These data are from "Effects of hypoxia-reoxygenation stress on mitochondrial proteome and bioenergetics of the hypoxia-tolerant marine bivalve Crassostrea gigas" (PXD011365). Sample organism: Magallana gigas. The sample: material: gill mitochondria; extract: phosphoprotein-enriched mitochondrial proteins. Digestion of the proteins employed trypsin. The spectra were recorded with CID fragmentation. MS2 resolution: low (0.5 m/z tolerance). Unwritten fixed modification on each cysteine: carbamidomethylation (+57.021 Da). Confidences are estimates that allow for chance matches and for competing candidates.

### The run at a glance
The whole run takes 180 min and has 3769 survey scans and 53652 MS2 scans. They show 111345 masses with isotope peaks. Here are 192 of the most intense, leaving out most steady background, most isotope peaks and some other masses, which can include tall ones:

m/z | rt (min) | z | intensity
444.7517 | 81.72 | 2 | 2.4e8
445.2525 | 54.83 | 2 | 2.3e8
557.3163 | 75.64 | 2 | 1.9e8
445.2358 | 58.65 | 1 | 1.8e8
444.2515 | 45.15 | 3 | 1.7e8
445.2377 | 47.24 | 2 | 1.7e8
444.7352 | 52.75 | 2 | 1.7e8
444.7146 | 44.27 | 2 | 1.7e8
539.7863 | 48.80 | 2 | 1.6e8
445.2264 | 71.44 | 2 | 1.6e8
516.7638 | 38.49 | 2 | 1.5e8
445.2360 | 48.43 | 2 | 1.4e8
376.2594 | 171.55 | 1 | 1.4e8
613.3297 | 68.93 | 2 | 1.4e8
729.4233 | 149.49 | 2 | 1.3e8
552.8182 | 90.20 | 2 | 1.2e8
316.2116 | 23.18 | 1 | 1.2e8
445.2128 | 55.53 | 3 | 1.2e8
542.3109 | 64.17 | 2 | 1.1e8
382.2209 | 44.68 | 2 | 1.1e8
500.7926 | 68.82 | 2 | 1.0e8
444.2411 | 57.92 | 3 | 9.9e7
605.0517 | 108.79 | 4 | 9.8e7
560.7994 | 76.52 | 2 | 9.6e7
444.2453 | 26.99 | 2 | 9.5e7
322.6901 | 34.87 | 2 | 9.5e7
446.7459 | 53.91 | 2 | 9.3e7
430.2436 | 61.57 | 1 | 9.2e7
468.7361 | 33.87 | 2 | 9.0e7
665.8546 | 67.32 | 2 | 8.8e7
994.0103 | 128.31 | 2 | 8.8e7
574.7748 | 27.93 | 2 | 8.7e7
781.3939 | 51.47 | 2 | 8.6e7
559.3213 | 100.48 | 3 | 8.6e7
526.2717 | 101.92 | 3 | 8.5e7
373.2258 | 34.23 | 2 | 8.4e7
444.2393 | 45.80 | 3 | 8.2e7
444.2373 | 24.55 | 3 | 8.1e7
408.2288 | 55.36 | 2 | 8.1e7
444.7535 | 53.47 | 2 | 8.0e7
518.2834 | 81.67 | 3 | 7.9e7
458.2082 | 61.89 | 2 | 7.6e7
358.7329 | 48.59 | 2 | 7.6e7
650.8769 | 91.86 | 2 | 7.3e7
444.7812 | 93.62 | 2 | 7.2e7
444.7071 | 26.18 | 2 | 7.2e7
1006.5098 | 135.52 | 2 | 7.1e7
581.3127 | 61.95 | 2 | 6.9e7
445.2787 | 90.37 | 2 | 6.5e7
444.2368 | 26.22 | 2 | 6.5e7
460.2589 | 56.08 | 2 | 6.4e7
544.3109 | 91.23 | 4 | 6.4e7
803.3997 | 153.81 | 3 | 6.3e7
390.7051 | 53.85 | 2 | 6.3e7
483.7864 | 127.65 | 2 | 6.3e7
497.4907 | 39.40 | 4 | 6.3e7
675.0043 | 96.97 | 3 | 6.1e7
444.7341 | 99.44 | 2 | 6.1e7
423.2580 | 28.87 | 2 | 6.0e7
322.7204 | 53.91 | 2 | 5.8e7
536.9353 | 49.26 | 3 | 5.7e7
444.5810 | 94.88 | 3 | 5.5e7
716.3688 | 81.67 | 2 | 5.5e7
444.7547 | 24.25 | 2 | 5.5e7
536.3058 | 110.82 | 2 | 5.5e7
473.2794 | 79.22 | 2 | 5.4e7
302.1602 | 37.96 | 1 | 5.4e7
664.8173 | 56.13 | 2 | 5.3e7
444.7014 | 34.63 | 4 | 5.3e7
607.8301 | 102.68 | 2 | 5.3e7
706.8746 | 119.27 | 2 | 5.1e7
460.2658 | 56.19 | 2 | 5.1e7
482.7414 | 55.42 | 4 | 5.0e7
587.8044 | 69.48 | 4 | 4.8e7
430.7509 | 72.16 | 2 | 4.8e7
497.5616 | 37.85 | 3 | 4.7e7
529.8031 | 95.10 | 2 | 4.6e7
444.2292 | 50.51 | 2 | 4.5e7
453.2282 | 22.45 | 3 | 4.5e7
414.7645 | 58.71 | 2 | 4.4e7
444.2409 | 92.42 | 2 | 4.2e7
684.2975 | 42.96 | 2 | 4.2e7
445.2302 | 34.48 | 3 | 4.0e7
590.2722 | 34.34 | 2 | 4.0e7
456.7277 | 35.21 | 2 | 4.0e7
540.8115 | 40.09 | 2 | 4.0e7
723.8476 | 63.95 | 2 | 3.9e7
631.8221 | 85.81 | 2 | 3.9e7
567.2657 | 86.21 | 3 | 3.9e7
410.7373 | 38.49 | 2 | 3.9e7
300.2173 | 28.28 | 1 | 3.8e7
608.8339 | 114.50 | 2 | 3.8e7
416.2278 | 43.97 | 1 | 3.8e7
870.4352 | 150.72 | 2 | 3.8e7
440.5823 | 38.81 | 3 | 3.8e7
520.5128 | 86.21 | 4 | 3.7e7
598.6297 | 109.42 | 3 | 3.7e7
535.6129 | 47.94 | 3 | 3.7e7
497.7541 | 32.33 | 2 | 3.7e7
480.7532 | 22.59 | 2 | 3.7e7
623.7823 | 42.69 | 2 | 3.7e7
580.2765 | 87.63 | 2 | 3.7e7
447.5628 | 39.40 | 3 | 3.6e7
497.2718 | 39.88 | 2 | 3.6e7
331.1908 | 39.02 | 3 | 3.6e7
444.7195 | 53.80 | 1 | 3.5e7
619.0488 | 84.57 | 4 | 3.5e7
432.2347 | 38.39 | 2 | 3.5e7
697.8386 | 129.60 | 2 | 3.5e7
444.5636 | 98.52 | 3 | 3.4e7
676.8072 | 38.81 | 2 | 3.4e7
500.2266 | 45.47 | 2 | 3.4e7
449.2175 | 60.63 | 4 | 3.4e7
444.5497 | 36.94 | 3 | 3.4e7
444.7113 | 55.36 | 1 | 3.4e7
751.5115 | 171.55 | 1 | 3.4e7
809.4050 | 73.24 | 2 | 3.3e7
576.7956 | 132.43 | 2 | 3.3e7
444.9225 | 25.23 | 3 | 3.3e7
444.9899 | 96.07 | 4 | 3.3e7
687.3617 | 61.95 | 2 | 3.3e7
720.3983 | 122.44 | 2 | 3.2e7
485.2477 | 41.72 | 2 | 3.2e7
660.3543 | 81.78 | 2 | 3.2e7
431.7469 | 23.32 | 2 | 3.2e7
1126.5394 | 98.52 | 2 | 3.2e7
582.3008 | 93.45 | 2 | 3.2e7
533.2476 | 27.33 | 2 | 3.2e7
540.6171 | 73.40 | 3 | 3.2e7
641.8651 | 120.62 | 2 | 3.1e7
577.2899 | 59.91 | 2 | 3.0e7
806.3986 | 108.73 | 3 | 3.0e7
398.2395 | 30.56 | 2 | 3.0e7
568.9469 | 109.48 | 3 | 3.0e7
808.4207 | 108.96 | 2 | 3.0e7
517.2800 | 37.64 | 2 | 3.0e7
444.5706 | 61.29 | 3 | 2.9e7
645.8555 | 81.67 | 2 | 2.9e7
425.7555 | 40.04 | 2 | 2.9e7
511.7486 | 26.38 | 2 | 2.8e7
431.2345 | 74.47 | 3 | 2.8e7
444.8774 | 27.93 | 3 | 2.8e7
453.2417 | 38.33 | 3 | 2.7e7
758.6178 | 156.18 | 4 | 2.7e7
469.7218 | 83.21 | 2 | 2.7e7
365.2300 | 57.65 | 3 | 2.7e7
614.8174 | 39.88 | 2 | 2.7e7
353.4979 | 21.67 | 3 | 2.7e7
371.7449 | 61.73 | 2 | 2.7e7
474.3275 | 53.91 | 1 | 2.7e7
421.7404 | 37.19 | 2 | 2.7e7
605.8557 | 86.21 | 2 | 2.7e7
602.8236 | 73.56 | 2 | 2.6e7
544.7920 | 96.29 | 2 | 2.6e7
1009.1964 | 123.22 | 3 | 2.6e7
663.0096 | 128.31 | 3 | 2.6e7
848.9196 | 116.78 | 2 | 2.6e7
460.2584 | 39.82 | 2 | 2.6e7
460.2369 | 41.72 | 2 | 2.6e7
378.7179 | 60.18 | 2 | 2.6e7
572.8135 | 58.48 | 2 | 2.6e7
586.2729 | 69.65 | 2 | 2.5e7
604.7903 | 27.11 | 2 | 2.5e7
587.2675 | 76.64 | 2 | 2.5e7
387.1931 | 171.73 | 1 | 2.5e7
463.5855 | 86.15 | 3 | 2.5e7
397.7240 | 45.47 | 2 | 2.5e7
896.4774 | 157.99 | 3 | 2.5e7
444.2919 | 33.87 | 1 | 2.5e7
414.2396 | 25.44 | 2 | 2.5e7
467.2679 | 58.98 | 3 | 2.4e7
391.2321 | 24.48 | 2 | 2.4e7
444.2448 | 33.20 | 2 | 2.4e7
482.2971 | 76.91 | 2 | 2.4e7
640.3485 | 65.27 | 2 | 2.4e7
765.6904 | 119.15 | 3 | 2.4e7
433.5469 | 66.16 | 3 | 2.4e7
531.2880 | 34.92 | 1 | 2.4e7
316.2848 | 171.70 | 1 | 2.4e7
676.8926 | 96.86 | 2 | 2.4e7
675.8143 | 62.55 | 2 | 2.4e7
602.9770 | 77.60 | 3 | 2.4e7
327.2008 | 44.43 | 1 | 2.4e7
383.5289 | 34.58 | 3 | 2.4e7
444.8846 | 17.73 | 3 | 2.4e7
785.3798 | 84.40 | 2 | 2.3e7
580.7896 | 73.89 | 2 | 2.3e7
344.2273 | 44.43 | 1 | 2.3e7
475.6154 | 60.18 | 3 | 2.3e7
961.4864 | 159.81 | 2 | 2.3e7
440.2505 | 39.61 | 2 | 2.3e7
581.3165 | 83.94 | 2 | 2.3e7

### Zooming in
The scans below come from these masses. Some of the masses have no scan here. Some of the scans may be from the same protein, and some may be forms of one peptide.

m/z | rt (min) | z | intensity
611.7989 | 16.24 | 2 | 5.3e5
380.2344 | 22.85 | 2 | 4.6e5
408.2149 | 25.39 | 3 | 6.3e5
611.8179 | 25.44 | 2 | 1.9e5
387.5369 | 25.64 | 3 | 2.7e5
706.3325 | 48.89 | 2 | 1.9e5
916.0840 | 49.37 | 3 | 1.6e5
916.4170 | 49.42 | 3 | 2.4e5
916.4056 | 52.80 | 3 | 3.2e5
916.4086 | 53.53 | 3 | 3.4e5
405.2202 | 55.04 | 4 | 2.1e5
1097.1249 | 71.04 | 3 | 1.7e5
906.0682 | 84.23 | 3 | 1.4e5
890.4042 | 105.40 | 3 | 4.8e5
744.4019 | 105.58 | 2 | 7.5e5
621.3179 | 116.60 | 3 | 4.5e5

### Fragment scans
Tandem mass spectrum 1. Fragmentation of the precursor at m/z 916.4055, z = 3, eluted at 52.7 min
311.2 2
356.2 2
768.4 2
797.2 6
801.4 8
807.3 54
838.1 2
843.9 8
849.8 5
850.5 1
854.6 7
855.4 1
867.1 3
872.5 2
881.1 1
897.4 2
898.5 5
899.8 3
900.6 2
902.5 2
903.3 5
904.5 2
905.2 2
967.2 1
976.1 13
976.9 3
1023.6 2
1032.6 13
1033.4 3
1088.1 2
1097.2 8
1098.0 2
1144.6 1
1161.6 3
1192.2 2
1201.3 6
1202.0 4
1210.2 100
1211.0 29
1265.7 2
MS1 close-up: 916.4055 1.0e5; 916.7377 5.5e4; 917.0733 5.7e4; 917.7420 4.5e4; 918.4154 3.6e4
Candidate: EAQPEELNEN(+0.98)GTEETNNTEDKNKI 0.60; else EAQPEELN(+0.98)ENGTEETNNTEDKNKI 0.05; else EAQPEELNENGTEETNN(+0.98)TEDKNKI 0.05; else EAQPEELNENGTEETN(+0.98)NTEDKNKI 0.05; else other 0.25
The site of the modification is ambiguous.
From: Uncharacterized protein (A0A8W8L445, Magallana gigas), if the peptide is right
Peak labels under the best match:
m/z 1210.2: y21++
m/z 807.3: y21+++
m/z 976.1: y17++
m/z 1032.6: y18++
m/z 843.9: y22-H2O+++
m/z 1097.2: y19++
m/z 854.6: y15++
m/z 849.8: y22+++
m/z 1161.6: y20++
m/z 311.2: b3-H2O+
m/z 1088.1: y19-H2O++
m/z 356.2: y3-H2O+

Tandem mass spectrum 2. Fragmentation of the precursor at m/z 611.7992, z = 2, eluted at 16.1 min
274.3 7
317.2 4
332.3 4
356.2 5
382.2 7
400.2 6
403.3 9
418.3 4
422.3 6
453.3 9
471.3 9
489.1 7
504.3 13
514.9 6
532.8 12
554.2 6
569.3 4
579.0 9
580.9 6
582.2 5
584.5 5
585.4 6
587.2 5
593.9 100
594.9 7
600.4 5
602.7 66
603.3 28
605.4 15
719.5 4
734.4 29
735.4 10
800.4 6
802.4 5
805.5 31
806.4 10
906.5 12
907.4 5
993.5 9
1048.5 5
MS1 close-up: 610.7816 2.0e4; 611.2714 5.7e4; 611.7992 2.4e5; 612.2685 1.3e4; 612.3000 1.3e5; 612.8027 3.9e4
Candidate: GTASTAETTEVR 0.99
From: Talin-1 (A0A8W8NQ89, Magallana gigas)
Peak labels:
m/z 602.7: p-H2O++
m/z 805.5: y7+
m/z 734.4: y6+
m/z 605.4: y5+
m/z 504.3: y4+
m/z 906.5: y8+
m/z 532.8: y10++
m/z 806.4: y7+ iso1
m/z 735.4: y6+ iso1
m/z 471.3: b6-H2O+
m/z 993.5: y9+
m/z 403.3: y3+
m/z 274.3: y2+
m/z 489.1: b6+
m/z 400.2: b5-H2O+
m/z 907.4: y8+ iso1
m/z 802.4: b9-H2O+
m/z 600.4: b7-H2O+
m/z 1048.5: b11+
m/z 719.5: b8+
m/z 418.3: b5+
m/z 317.2: b4+

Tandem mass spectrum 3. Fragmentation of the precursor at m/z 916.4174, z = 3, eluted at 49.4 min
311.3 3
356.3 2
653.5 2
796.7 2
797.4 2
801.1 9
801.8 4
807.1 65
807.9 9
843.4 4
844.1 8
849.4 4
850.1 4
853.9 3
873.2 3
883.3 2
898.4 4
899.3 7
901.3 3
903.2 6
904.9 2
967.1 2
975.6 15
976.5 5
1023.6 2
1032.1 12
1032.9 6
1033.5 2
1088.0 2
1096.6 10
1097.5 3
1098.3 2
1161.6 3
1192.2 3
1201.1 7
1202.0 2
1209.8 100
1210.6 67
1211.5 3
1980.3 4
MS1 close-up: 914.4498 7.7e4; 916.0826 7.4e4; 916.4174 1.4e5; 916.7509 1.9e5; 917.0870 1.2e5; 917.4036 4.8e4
Candidate: EAQPEELNENGTEETNNTEDKNKI as its M+1 isotope 0.90
From: Uncharacterized protein (A0A8W8L445, Magallana gigas)
Peak labels:
m/z 1209.8: y21++
m/z 807.1: y21+++
m/z 975.6: y17++
m/z 1032.1: y18++
m/z 1096.6: y19++
m/z 801.1: y21-H2O+++ or y21-NH3+++
m/z 849.4: y22+++
m/z 873.2: y23+++
m/z 853.9: y15++
m/z 311.3: b3-H2O+
m/z 796.7: y14++
m/z 356.3: y3-H2O+
m/z 797.4: b7+

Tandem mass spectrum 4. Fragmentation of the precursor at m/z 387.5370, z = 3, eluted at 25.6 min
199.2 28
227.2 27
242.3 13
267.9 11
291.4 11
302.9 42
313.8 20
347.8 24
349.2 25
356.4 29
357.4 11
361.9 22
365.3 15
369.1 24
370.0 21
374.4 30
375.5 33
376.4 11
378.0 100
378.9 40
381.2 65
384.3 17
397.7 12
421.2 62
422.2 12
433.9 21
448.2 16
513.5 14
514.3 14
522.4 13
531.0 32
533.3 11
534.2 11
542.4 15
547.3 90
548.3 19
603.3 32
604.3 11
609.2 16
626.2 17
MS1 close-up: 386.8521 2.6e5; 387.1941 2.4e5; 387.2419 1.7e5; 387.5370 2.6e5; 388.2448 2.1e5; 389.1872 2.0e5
Candidate: VKADPDSVAMK 0.95
From: Talin-1 (A0A8W8NQ89, Magallana gigas)
Peak labels:
m/z 374.4: y7++
m/z 349.2: y3+
m/z 313.8: b6++
m/z 626.2: b6+
m/z 448.2: y4+

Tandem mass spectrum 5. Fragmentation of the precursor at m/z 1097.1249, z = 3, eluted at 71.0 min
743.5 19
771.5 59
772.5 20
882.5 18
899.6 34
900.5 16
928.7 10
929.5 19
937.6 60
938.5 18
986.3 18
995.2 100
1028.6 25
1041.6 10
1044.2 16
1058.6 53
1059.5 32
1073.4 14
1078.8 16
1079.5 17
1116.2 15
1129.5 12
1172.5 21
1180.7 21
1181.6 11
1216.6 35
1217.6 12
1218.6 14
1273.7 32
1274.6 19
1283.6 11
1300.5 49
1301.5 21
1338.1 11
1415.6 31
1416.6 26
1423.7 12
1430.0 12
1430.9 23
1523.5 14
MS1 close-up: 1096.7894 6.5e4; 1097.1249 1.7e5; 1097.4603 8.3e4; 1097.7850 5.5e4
Candidate: EWNPSEDAENQDPNESTESTEQPTEEAPK as its M+1 isotope 0.85; else other 0.15
From: HABP4_PAI-RBP1 domain-containing protein (CGI_10028871, K1RAY9, Magallana gigas)
Peak labels:
m/z 995.2: y18++
m/z 937.6: y17++
m/z 771.5: y7+
m/z 1058.6: b9+
m/z 1300.5: b11+
m/z 1216.6: y11+
m/z 899.6: y8+
m/z 1273.7: y23++
m/z 1059.5: b9+ iso1
m/z 1415.6: b12+
m/z 1416.6: b12+ iso1
m/z 1028.6: y9+
m/z 1301.5: b11+ iso1
m/z 1172.5: b10+
m/z 1180.7: y21++
m/z 772.5: y7+ iso1
m/z 743.5: b6+
m/z 929.5: b8+
m/z 882.5: y8-NH3+
m/z 900.5: y8+ iso1
m/z 1116.2: y20++
m/z 1523.5: b27++
m/z 1217.6: y11+ iso1
m/z 1430.0: y26++
m/z 1129.5: y10+
m/z 1283.6: b11-NH3+
m/z 1338.1: y24++

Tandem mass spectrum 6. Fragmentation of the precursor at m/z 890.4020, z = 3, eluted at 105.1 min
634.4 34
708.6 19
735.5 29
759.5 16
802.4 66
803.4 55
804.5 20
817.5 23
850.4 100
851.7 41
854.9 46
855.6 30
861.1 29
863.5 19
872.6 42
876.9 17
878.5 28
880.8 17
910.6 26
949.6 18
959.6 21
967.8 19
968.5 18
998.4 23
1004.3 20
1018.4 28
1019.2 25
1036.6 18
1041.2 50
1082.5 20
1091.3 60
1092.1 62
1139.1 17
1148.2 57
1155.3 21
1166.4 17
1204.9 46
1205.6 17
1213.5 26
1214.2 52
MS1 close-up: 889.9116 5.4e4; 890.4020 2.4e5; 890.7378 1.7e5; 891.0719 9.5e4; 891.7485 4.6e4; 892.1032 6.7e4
Candidate: NEMLTSLQTHFTDDSVDTGSEVSR 0.99
From: Tetraspanin (A0A8W8KLV3, Magallana gigas)
Peak labels:
m/z 850.4: y8+
m/z 1148.2: y21++
m/z 1041.2: y19++
m/z 1204.9: b22++
m/z 634.4: y6+
m/z 861.1: b15++
m/z 735.5: y7+
m/z 1018.4: b9+ or b18++
m/z 1213.5: y22++
m/z 910.6: b16++
m/z 817.5: b14++ or y15-H2O++
m/z 1155.3: b21++
m/z 967.8: b17++
m/z 949.6: y9+
m/z 1036.6: y10+
m/z 876.9: y16++

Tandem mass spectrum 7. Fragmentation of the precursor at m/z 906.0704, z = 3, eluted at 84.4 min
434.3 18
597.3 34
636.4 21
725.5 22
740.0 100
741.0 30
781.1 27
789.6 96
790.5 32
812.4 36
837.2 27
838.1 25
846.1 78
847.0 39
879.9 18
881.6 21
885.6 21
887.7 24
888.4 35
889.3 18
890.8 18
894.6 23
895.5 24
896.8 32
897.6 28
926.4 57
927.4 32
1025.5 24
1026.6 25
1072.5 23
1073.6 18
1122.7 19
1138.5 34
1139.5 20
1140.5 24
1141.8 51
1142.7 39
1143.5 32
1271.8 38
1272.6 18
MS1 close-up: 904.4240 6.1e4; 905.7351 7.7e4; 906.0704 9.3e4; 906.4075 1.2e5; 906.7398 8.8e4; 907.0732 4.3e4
Candidate: none found

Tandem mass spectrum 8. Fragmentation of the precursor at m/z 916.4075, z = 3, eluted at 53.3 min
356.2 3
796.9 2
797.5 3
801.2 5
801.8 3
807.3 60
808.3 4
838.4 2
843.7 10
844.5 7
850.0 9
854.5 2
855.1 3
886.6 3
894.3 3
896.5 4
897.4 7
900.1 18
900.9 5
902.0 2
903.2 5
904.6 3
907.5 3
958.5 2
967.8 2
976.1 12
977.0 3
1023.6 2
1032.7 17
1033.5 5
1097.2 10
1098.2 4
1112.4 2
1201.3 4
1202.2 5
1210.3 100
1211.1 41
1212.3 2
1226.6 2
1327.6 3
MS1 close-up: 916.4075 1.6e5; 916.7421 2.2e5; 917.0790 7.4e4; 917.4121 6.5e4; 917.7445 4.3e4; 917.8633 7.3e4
Candidate: EAQPEELNEN(+0.98)GTEETNNTEDKNKI 0.75; else other 0.25
From: Uncharacterized protein (A0A8W8L445, Magallana gigas), if the peptide is right
Peak labels:
m/z 1210.3: y21++
m/z 807.3: y21+++
m/z 1032.7: y18++
m/z 976.1: y17++
m/z 1097.2: y19++
m/z 843.7: y22-H2O+++
m/z 850.0: y22+++
m/z 797.5: b7+
m/z 356.2: y3-H2O+
m/z 796.9: y14++
m/z 854.5: y15++

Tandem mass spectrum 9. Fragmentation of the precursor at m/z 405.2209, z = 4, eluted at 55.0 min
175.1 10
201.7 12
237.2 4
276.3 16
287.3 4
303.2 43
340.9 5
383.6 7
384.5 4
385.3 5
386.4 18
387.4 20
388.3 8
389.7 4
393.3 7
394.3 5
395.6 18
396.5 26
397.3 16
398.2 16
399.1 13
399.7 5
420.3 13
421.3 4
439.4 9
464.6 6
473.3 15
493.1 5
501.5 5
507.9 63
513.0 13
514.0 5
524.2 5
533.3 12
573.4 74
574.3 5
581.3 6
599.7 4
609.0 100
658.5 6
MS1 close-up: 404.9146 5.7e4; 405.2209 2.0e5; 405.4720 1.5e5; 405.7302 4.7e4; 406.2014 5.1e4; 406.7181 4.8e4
Candidate: KGLSKEEIEMAVQR 0.99
From: Peroxisomal membrane protein PEX14 (A0A8W8K083, Magallana gigas)
Peak labels:
m/z 609.0: b11++
m/z 573.4: b10++
m/z 507.9: b9++
m/z 303.2: y2+
m/z 386.4: b4+
m/z 473.3: y4+
m/z 201.7: y3++
m/z 175.1: y1+
m/z 439.4: b12+++
m/z 658.5: b12++
m/z 385.3: y3-NH3+
m/z 237.2: y4++

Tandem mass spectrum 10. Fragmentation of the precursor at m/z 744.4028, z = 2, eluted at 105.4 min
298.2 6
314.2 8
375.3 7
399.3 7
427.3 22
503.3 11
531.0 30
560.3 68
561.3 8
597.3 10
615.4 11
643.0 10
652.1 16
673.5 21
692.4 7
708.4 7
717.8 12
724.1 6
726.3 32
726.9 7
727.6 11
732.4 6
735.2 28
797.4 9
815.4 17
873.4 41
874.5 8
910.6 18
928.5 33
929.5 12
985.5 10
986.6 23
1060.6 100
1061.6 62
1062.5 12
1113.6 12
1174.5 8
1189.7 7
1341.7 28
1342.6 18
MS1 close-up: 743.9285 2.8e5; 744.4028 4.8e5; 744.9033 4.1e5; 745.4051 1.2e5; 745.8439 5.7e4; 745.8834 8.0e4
Candidate: ALESTIEAIGQEVK 0.99
From: Talin-1 (A0A8W8NQ89, Magallana gigas)
Peak labels:
m/z 560.3: y5+
m/z 873.4: y8+
m/z 928.5: b9+
m/z 726.3: b7-H2O+
m/z 1341.7: b13+
m/z 735.2: p-H2O++
m/z 986.6: y9+
m/z 673.5: y6+
m/z 910.6: b9-H2O+
m/z 1342.6: b13+ iso1
m/z 815.4: b8+
m/z 929.5: b9+ iso1
m/z 1113.6: b11+
m/z 615.4: b6+
m/z 503.3: y4+
m/z 597.3: b6-H2O+
m/z 985.5: b10+
m/z 797.4: b8-H2O+
m/z 874.5: y8+ iso1
m/z 1174.5: y11+
m/z 561.3: y5+ iso1
m/z 314.2: b3+
m/z 375.3: y3+

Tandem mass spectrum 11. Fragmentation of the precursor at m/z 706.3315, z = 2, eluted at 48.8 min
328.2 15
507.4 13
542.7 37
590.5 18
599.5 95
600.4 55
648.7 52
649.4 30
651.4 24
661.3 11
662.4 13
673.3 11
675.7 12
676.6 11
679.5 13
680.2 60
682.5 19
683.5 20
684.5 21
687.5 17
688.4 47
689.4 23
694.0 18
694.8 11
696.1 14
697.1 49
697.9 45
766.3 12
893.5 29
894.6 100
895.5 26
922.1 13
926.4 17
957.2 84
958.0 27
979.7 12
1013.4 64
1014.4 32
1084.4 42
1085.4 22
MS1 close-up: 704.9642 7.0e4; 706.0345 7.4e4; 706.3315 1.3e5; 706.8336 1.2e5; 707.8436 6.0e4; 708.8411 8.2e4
Candidate: DVLASCDNDKFK 0.99
From: WW domain-containing protein (A0A8W8LM42, Magallana gigas)
Peak labels:
m/z 599.5: y10++
m/z 1013.4: y8+
m/z 648.7: y11++
m/z 697.1: p-H2O++
m/z 1084.4: y9+
m/z 542.7: y9++
m/z 1014.4: y8+ iso1
m/z 651.4: y5+
m/z 1085.4: y9+ iso1
m/z 926.4: y7+
m/z 328.2: b3+
m/z 507.4: y8++
m/z 766.3: y6+

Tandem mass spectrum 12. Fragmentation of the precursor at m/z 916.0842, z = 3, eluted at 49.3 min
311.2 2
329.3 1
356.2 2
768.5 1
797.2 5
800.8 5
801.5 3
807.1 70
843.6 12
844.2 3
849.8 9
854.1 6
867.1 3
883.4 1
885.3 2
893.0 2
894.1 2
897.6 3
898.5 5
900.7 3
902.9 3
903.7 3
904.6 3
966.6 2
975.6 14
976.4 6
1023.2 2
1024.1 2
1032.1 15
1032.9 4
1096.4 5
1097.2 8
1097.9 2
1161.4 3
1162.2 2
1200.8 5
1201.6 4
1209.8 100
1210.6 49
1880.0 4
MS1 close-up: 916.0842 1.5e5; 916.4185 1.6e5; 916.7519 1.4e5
Candidate: EAQPEELNENGTEETNNTEDKNKI 0.90
From: Uncharacterized protein (A0A8W8L445, Magallana gigas)
Peak labels:
m/z 1209.8: y21++
m/z 807.1: y21+++
m/z 1032.1: y18++
m/z 975.6: y17++
m/z 843.6: y22-H2O+++
m/z 849.8: y22+++
m/z 854.1: y15++
m/z 1200.8: y21-H2O++
m/z 1096.4: y19++
m/z 1161.4: y20++
m/z 311.2: b3-H2O+
m/z 356.2: y3-H2O+
m/z 329.3: b3+

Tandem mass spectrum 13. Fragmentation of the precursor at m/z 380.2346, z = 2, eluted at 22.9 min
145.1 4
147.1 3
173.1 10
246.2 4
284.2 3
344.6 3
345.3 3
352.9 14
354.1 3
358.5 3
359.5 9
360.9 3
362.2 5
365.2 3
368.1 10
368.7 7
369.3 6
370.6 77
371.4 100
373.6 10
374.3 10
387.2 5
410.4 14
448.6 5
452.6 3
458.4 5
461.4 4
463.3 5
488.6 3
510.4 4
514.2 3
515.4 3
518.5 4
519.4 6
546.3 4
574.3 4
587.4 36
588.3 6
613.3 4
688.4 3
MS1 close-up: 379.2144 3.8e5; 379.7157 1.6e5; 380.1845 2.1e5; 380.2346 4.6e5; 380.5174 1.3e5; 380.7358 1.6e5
Candidate: ATEVLVK 0.99
From: Talin-1 (A0A8W8NQ89, Magallana gigas)
Peak labels:
m/z 371.4: p-H2O++
m/z 587.4: y5+
m/z 173.1: b2+
m/z 588.3: y5+ iso1
m/z 458.4: y4+
m/z 613.3: b6+
m/z 145.1: a2+
m/z 246.2: y2+
m/z 688.4: y6+
m/z 147.1: y1+
m/z 514.2: b5+
m/z 284.2: b3-H2O+

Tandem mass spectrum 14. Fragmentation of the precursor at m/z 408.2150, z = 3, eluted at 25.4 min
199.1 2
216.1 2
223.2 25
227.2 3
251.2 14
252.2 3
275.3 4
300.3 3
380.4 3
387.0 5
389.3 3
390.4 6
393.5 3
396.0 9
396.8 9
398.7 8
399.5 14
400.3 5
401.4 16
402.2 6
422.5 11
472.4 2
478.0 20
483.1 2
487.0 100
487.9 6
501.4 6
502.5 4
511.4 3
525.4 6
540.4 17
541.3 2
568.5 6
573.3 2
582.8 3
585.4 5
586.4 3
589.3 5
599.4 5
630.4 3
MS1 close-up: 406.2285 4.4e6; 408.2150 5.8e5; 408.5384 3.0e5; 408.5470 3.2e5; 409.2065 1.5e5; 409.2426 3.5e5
Candidate: SYEAGTLPEKK 0.99
From: Talin-1 (A0A8W8NQ89, Magallana gigas)
Peak labels:
m/z 487.0: y9++
m/z 223.2: a2+
m/z 478.0: y9-H2O++
m/z 401.4: b8-H2O++
m/z 251.2: b2+
m/z 422.5: y8++
m/z 501.4: y4+
m/z 568.5: y10++
m/z 275.3: y2+

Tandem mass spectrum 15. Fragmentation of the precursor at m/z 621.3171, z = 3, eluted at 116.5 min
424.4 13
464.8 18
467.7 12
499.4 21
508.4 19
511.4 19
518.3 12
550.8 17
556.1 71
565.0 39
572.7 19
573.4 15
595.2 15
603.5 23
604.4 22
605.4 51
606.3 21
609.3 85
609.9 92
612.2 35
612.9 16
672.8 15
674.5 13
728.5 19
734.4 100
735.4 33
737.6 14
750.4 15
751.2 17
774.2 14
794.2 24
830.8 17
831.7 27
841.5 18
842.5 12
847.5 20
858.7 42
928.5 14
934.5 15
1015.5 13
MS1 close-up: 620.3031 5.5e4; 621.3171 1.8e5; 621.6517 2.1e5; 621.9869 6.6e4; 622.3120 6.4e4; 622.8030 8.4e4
Candidate: AEIREELSSLESEIEK 0.99
From: Bcl-2-like protein 13 (CGI_10011586, K1PB60, Magallana gigas)
Peak labels:
m/z 734.4: y6+
m/z 556.1: b10-H2O++
m/z 605.4: y5+
m/z 858.7: b15++
m/z 565.0: b10++
m/z 735.4: y6+ iso1
m/z 831.7: y14++
m/z 794.2: b14++
m/z 606.3: y5+ iso1
m/z 499.4: b9-H2O++
m/z 847.5: y7+
m/z 728.5: b6+ or b13-H2O++
m/z 511.4: y9++
m/z 508.4: b9++
m/z 841.5: b7+
m/z 464.8: b8++
m/z 672.8: b12++
m/z 934.5: y8+
m/z 928.5: b8+
m/z 737.6: b13++
m/z 424.4: y7++
m/z 1015.5: b9+
m/z 518.3: y4+
m/z 467.7: y8++
m/z 842.5: b7+ iso1

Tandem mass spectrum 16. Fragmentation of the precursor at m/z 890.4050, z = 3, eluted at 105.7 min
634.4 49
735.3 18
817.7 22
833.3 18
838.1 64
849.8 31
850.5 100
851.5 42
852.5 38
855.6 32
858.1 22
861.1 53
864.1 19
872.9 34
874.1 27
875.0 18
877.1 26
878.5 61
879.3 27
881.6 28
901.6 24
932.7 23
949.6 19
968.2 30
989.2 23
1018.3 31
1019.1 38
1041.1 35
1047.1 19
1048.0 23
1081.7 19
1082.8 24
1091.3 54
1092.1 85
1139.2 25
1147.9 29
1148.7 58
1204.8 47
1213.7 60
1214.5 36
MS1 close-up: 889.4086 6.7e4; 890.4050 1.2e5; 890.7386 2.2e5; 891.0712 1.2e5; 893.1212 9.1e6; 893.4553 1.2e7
Same precursor as scan 6. The peaks in common include scan 6's y6+, y7+, y8+, y9+, y16++, y19++, y21++ and y22++.
Candidate: NEMLTSLQTHFTDDSVDTGSEVSR 0.99
From: Tetraspanin (A0A8W8KLV3, Magallana gigas)
Peak labels:
m/z 850.5: y8+
m/z 1213.7: y22++
m/z 1091.3: y20++
m/z 861.1: b15++
m/z 634.4: y6+
m/z 1204.8: b22++
m/z 851.5: y8+ iso1
m/z 1041.1: y19++
m/z 1018.3: b18++ or b9+
m/z 968.2: b17++
m/z 1147.9: y21++
m/z 877.1: y16++
m/z 1139.2: y21-H2O++
m/z 901.6: b16-H2O++
m/z 817.7: b14++ or y15-H2O++
m/z 949.6: y9+
m/z 1047.1: b19++
m/z 1081.7: b20-H2O++
m/z 833.3: y8-NH3+
m/z 735.3: y7+

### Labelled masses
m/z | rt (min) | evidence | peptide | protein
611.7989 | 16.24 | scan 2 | GTASTAETTEVR | Talin-1 (A0A8W8NQ89)
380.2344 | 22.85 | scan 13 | ATEVLVK | Talin-1 (A0A8W8NQ89)
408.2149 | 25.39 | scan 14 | SYEAGTLPEKK | Talin-1 (A0A8W8NQ89)
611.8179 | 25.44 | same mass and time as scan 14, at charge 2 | SYEAGTLPEKK | Talin-1 (A0A8W8NQ89)
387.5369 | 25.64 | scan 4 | VKADPDSVAMK | Talin-1 (A0A8W8NQ89)
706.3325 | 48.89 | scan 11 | DVLASCDNDKFK | WW domain-containing protein (A0A8W8LM42)
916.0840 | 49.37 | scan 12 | EAQPEELNENGTEETNNTEDKNKI | Uncharacterized protein (A0A8W8L445)
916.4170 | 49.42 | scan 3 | EAQPEELNENGTEETNNTEDKNKI as its M+1 isotope | Uncharacterized protein (A0A8W8L445)
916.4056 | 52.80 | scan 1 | EAQPEELNEN(+0.98)GTEETNNTEDKNKI (uncertain) | Uncharacterized protein (A0A8W8L445), if the peptide is right
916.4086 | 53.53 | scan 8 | EAQPEELNEN(+0.98)GTEETNNTEDKNKI (uncertain) | Uncharacterized protein (A0A8W8L445), if the peptide is right
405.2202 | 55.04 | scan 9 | KGLSKEEIEMAVQR | Peroxisomal membrane protein PEX14 (A0A8W8K083)
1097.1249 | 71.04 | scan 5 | EWNPSEDAENQDPNESTESTEQPTEEAPK as its M+1 isotope | HABP4_PAI-RBP1 domain-containing protein (K1RAY9)
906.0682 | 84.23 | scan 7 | not assigned | -
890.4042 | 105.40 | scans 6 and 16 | NEMLTSLQTHFTDDSVDTGSEVSR | Tetraspanin (A0A8W8KLV3)
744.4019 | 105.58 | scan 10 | ALESTIEAIGQEVK | Talin-1 (A0A8W8NQ89)
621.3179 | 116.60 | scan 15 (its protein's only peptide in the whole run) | AEIREELSSLESEIEK | Bcl-2-like protein 13 (K1PB60) (rests on one peptide)

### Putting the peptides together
- Scans 2, 4, 10, 13 and 14: 5 peptides of Talin-1 (A0A8W8NQ89, Magallana gigas). These scans cover residues 2131-2155, 2207-2218, 2438-2448 and 2460-2466 of its 2537 residues.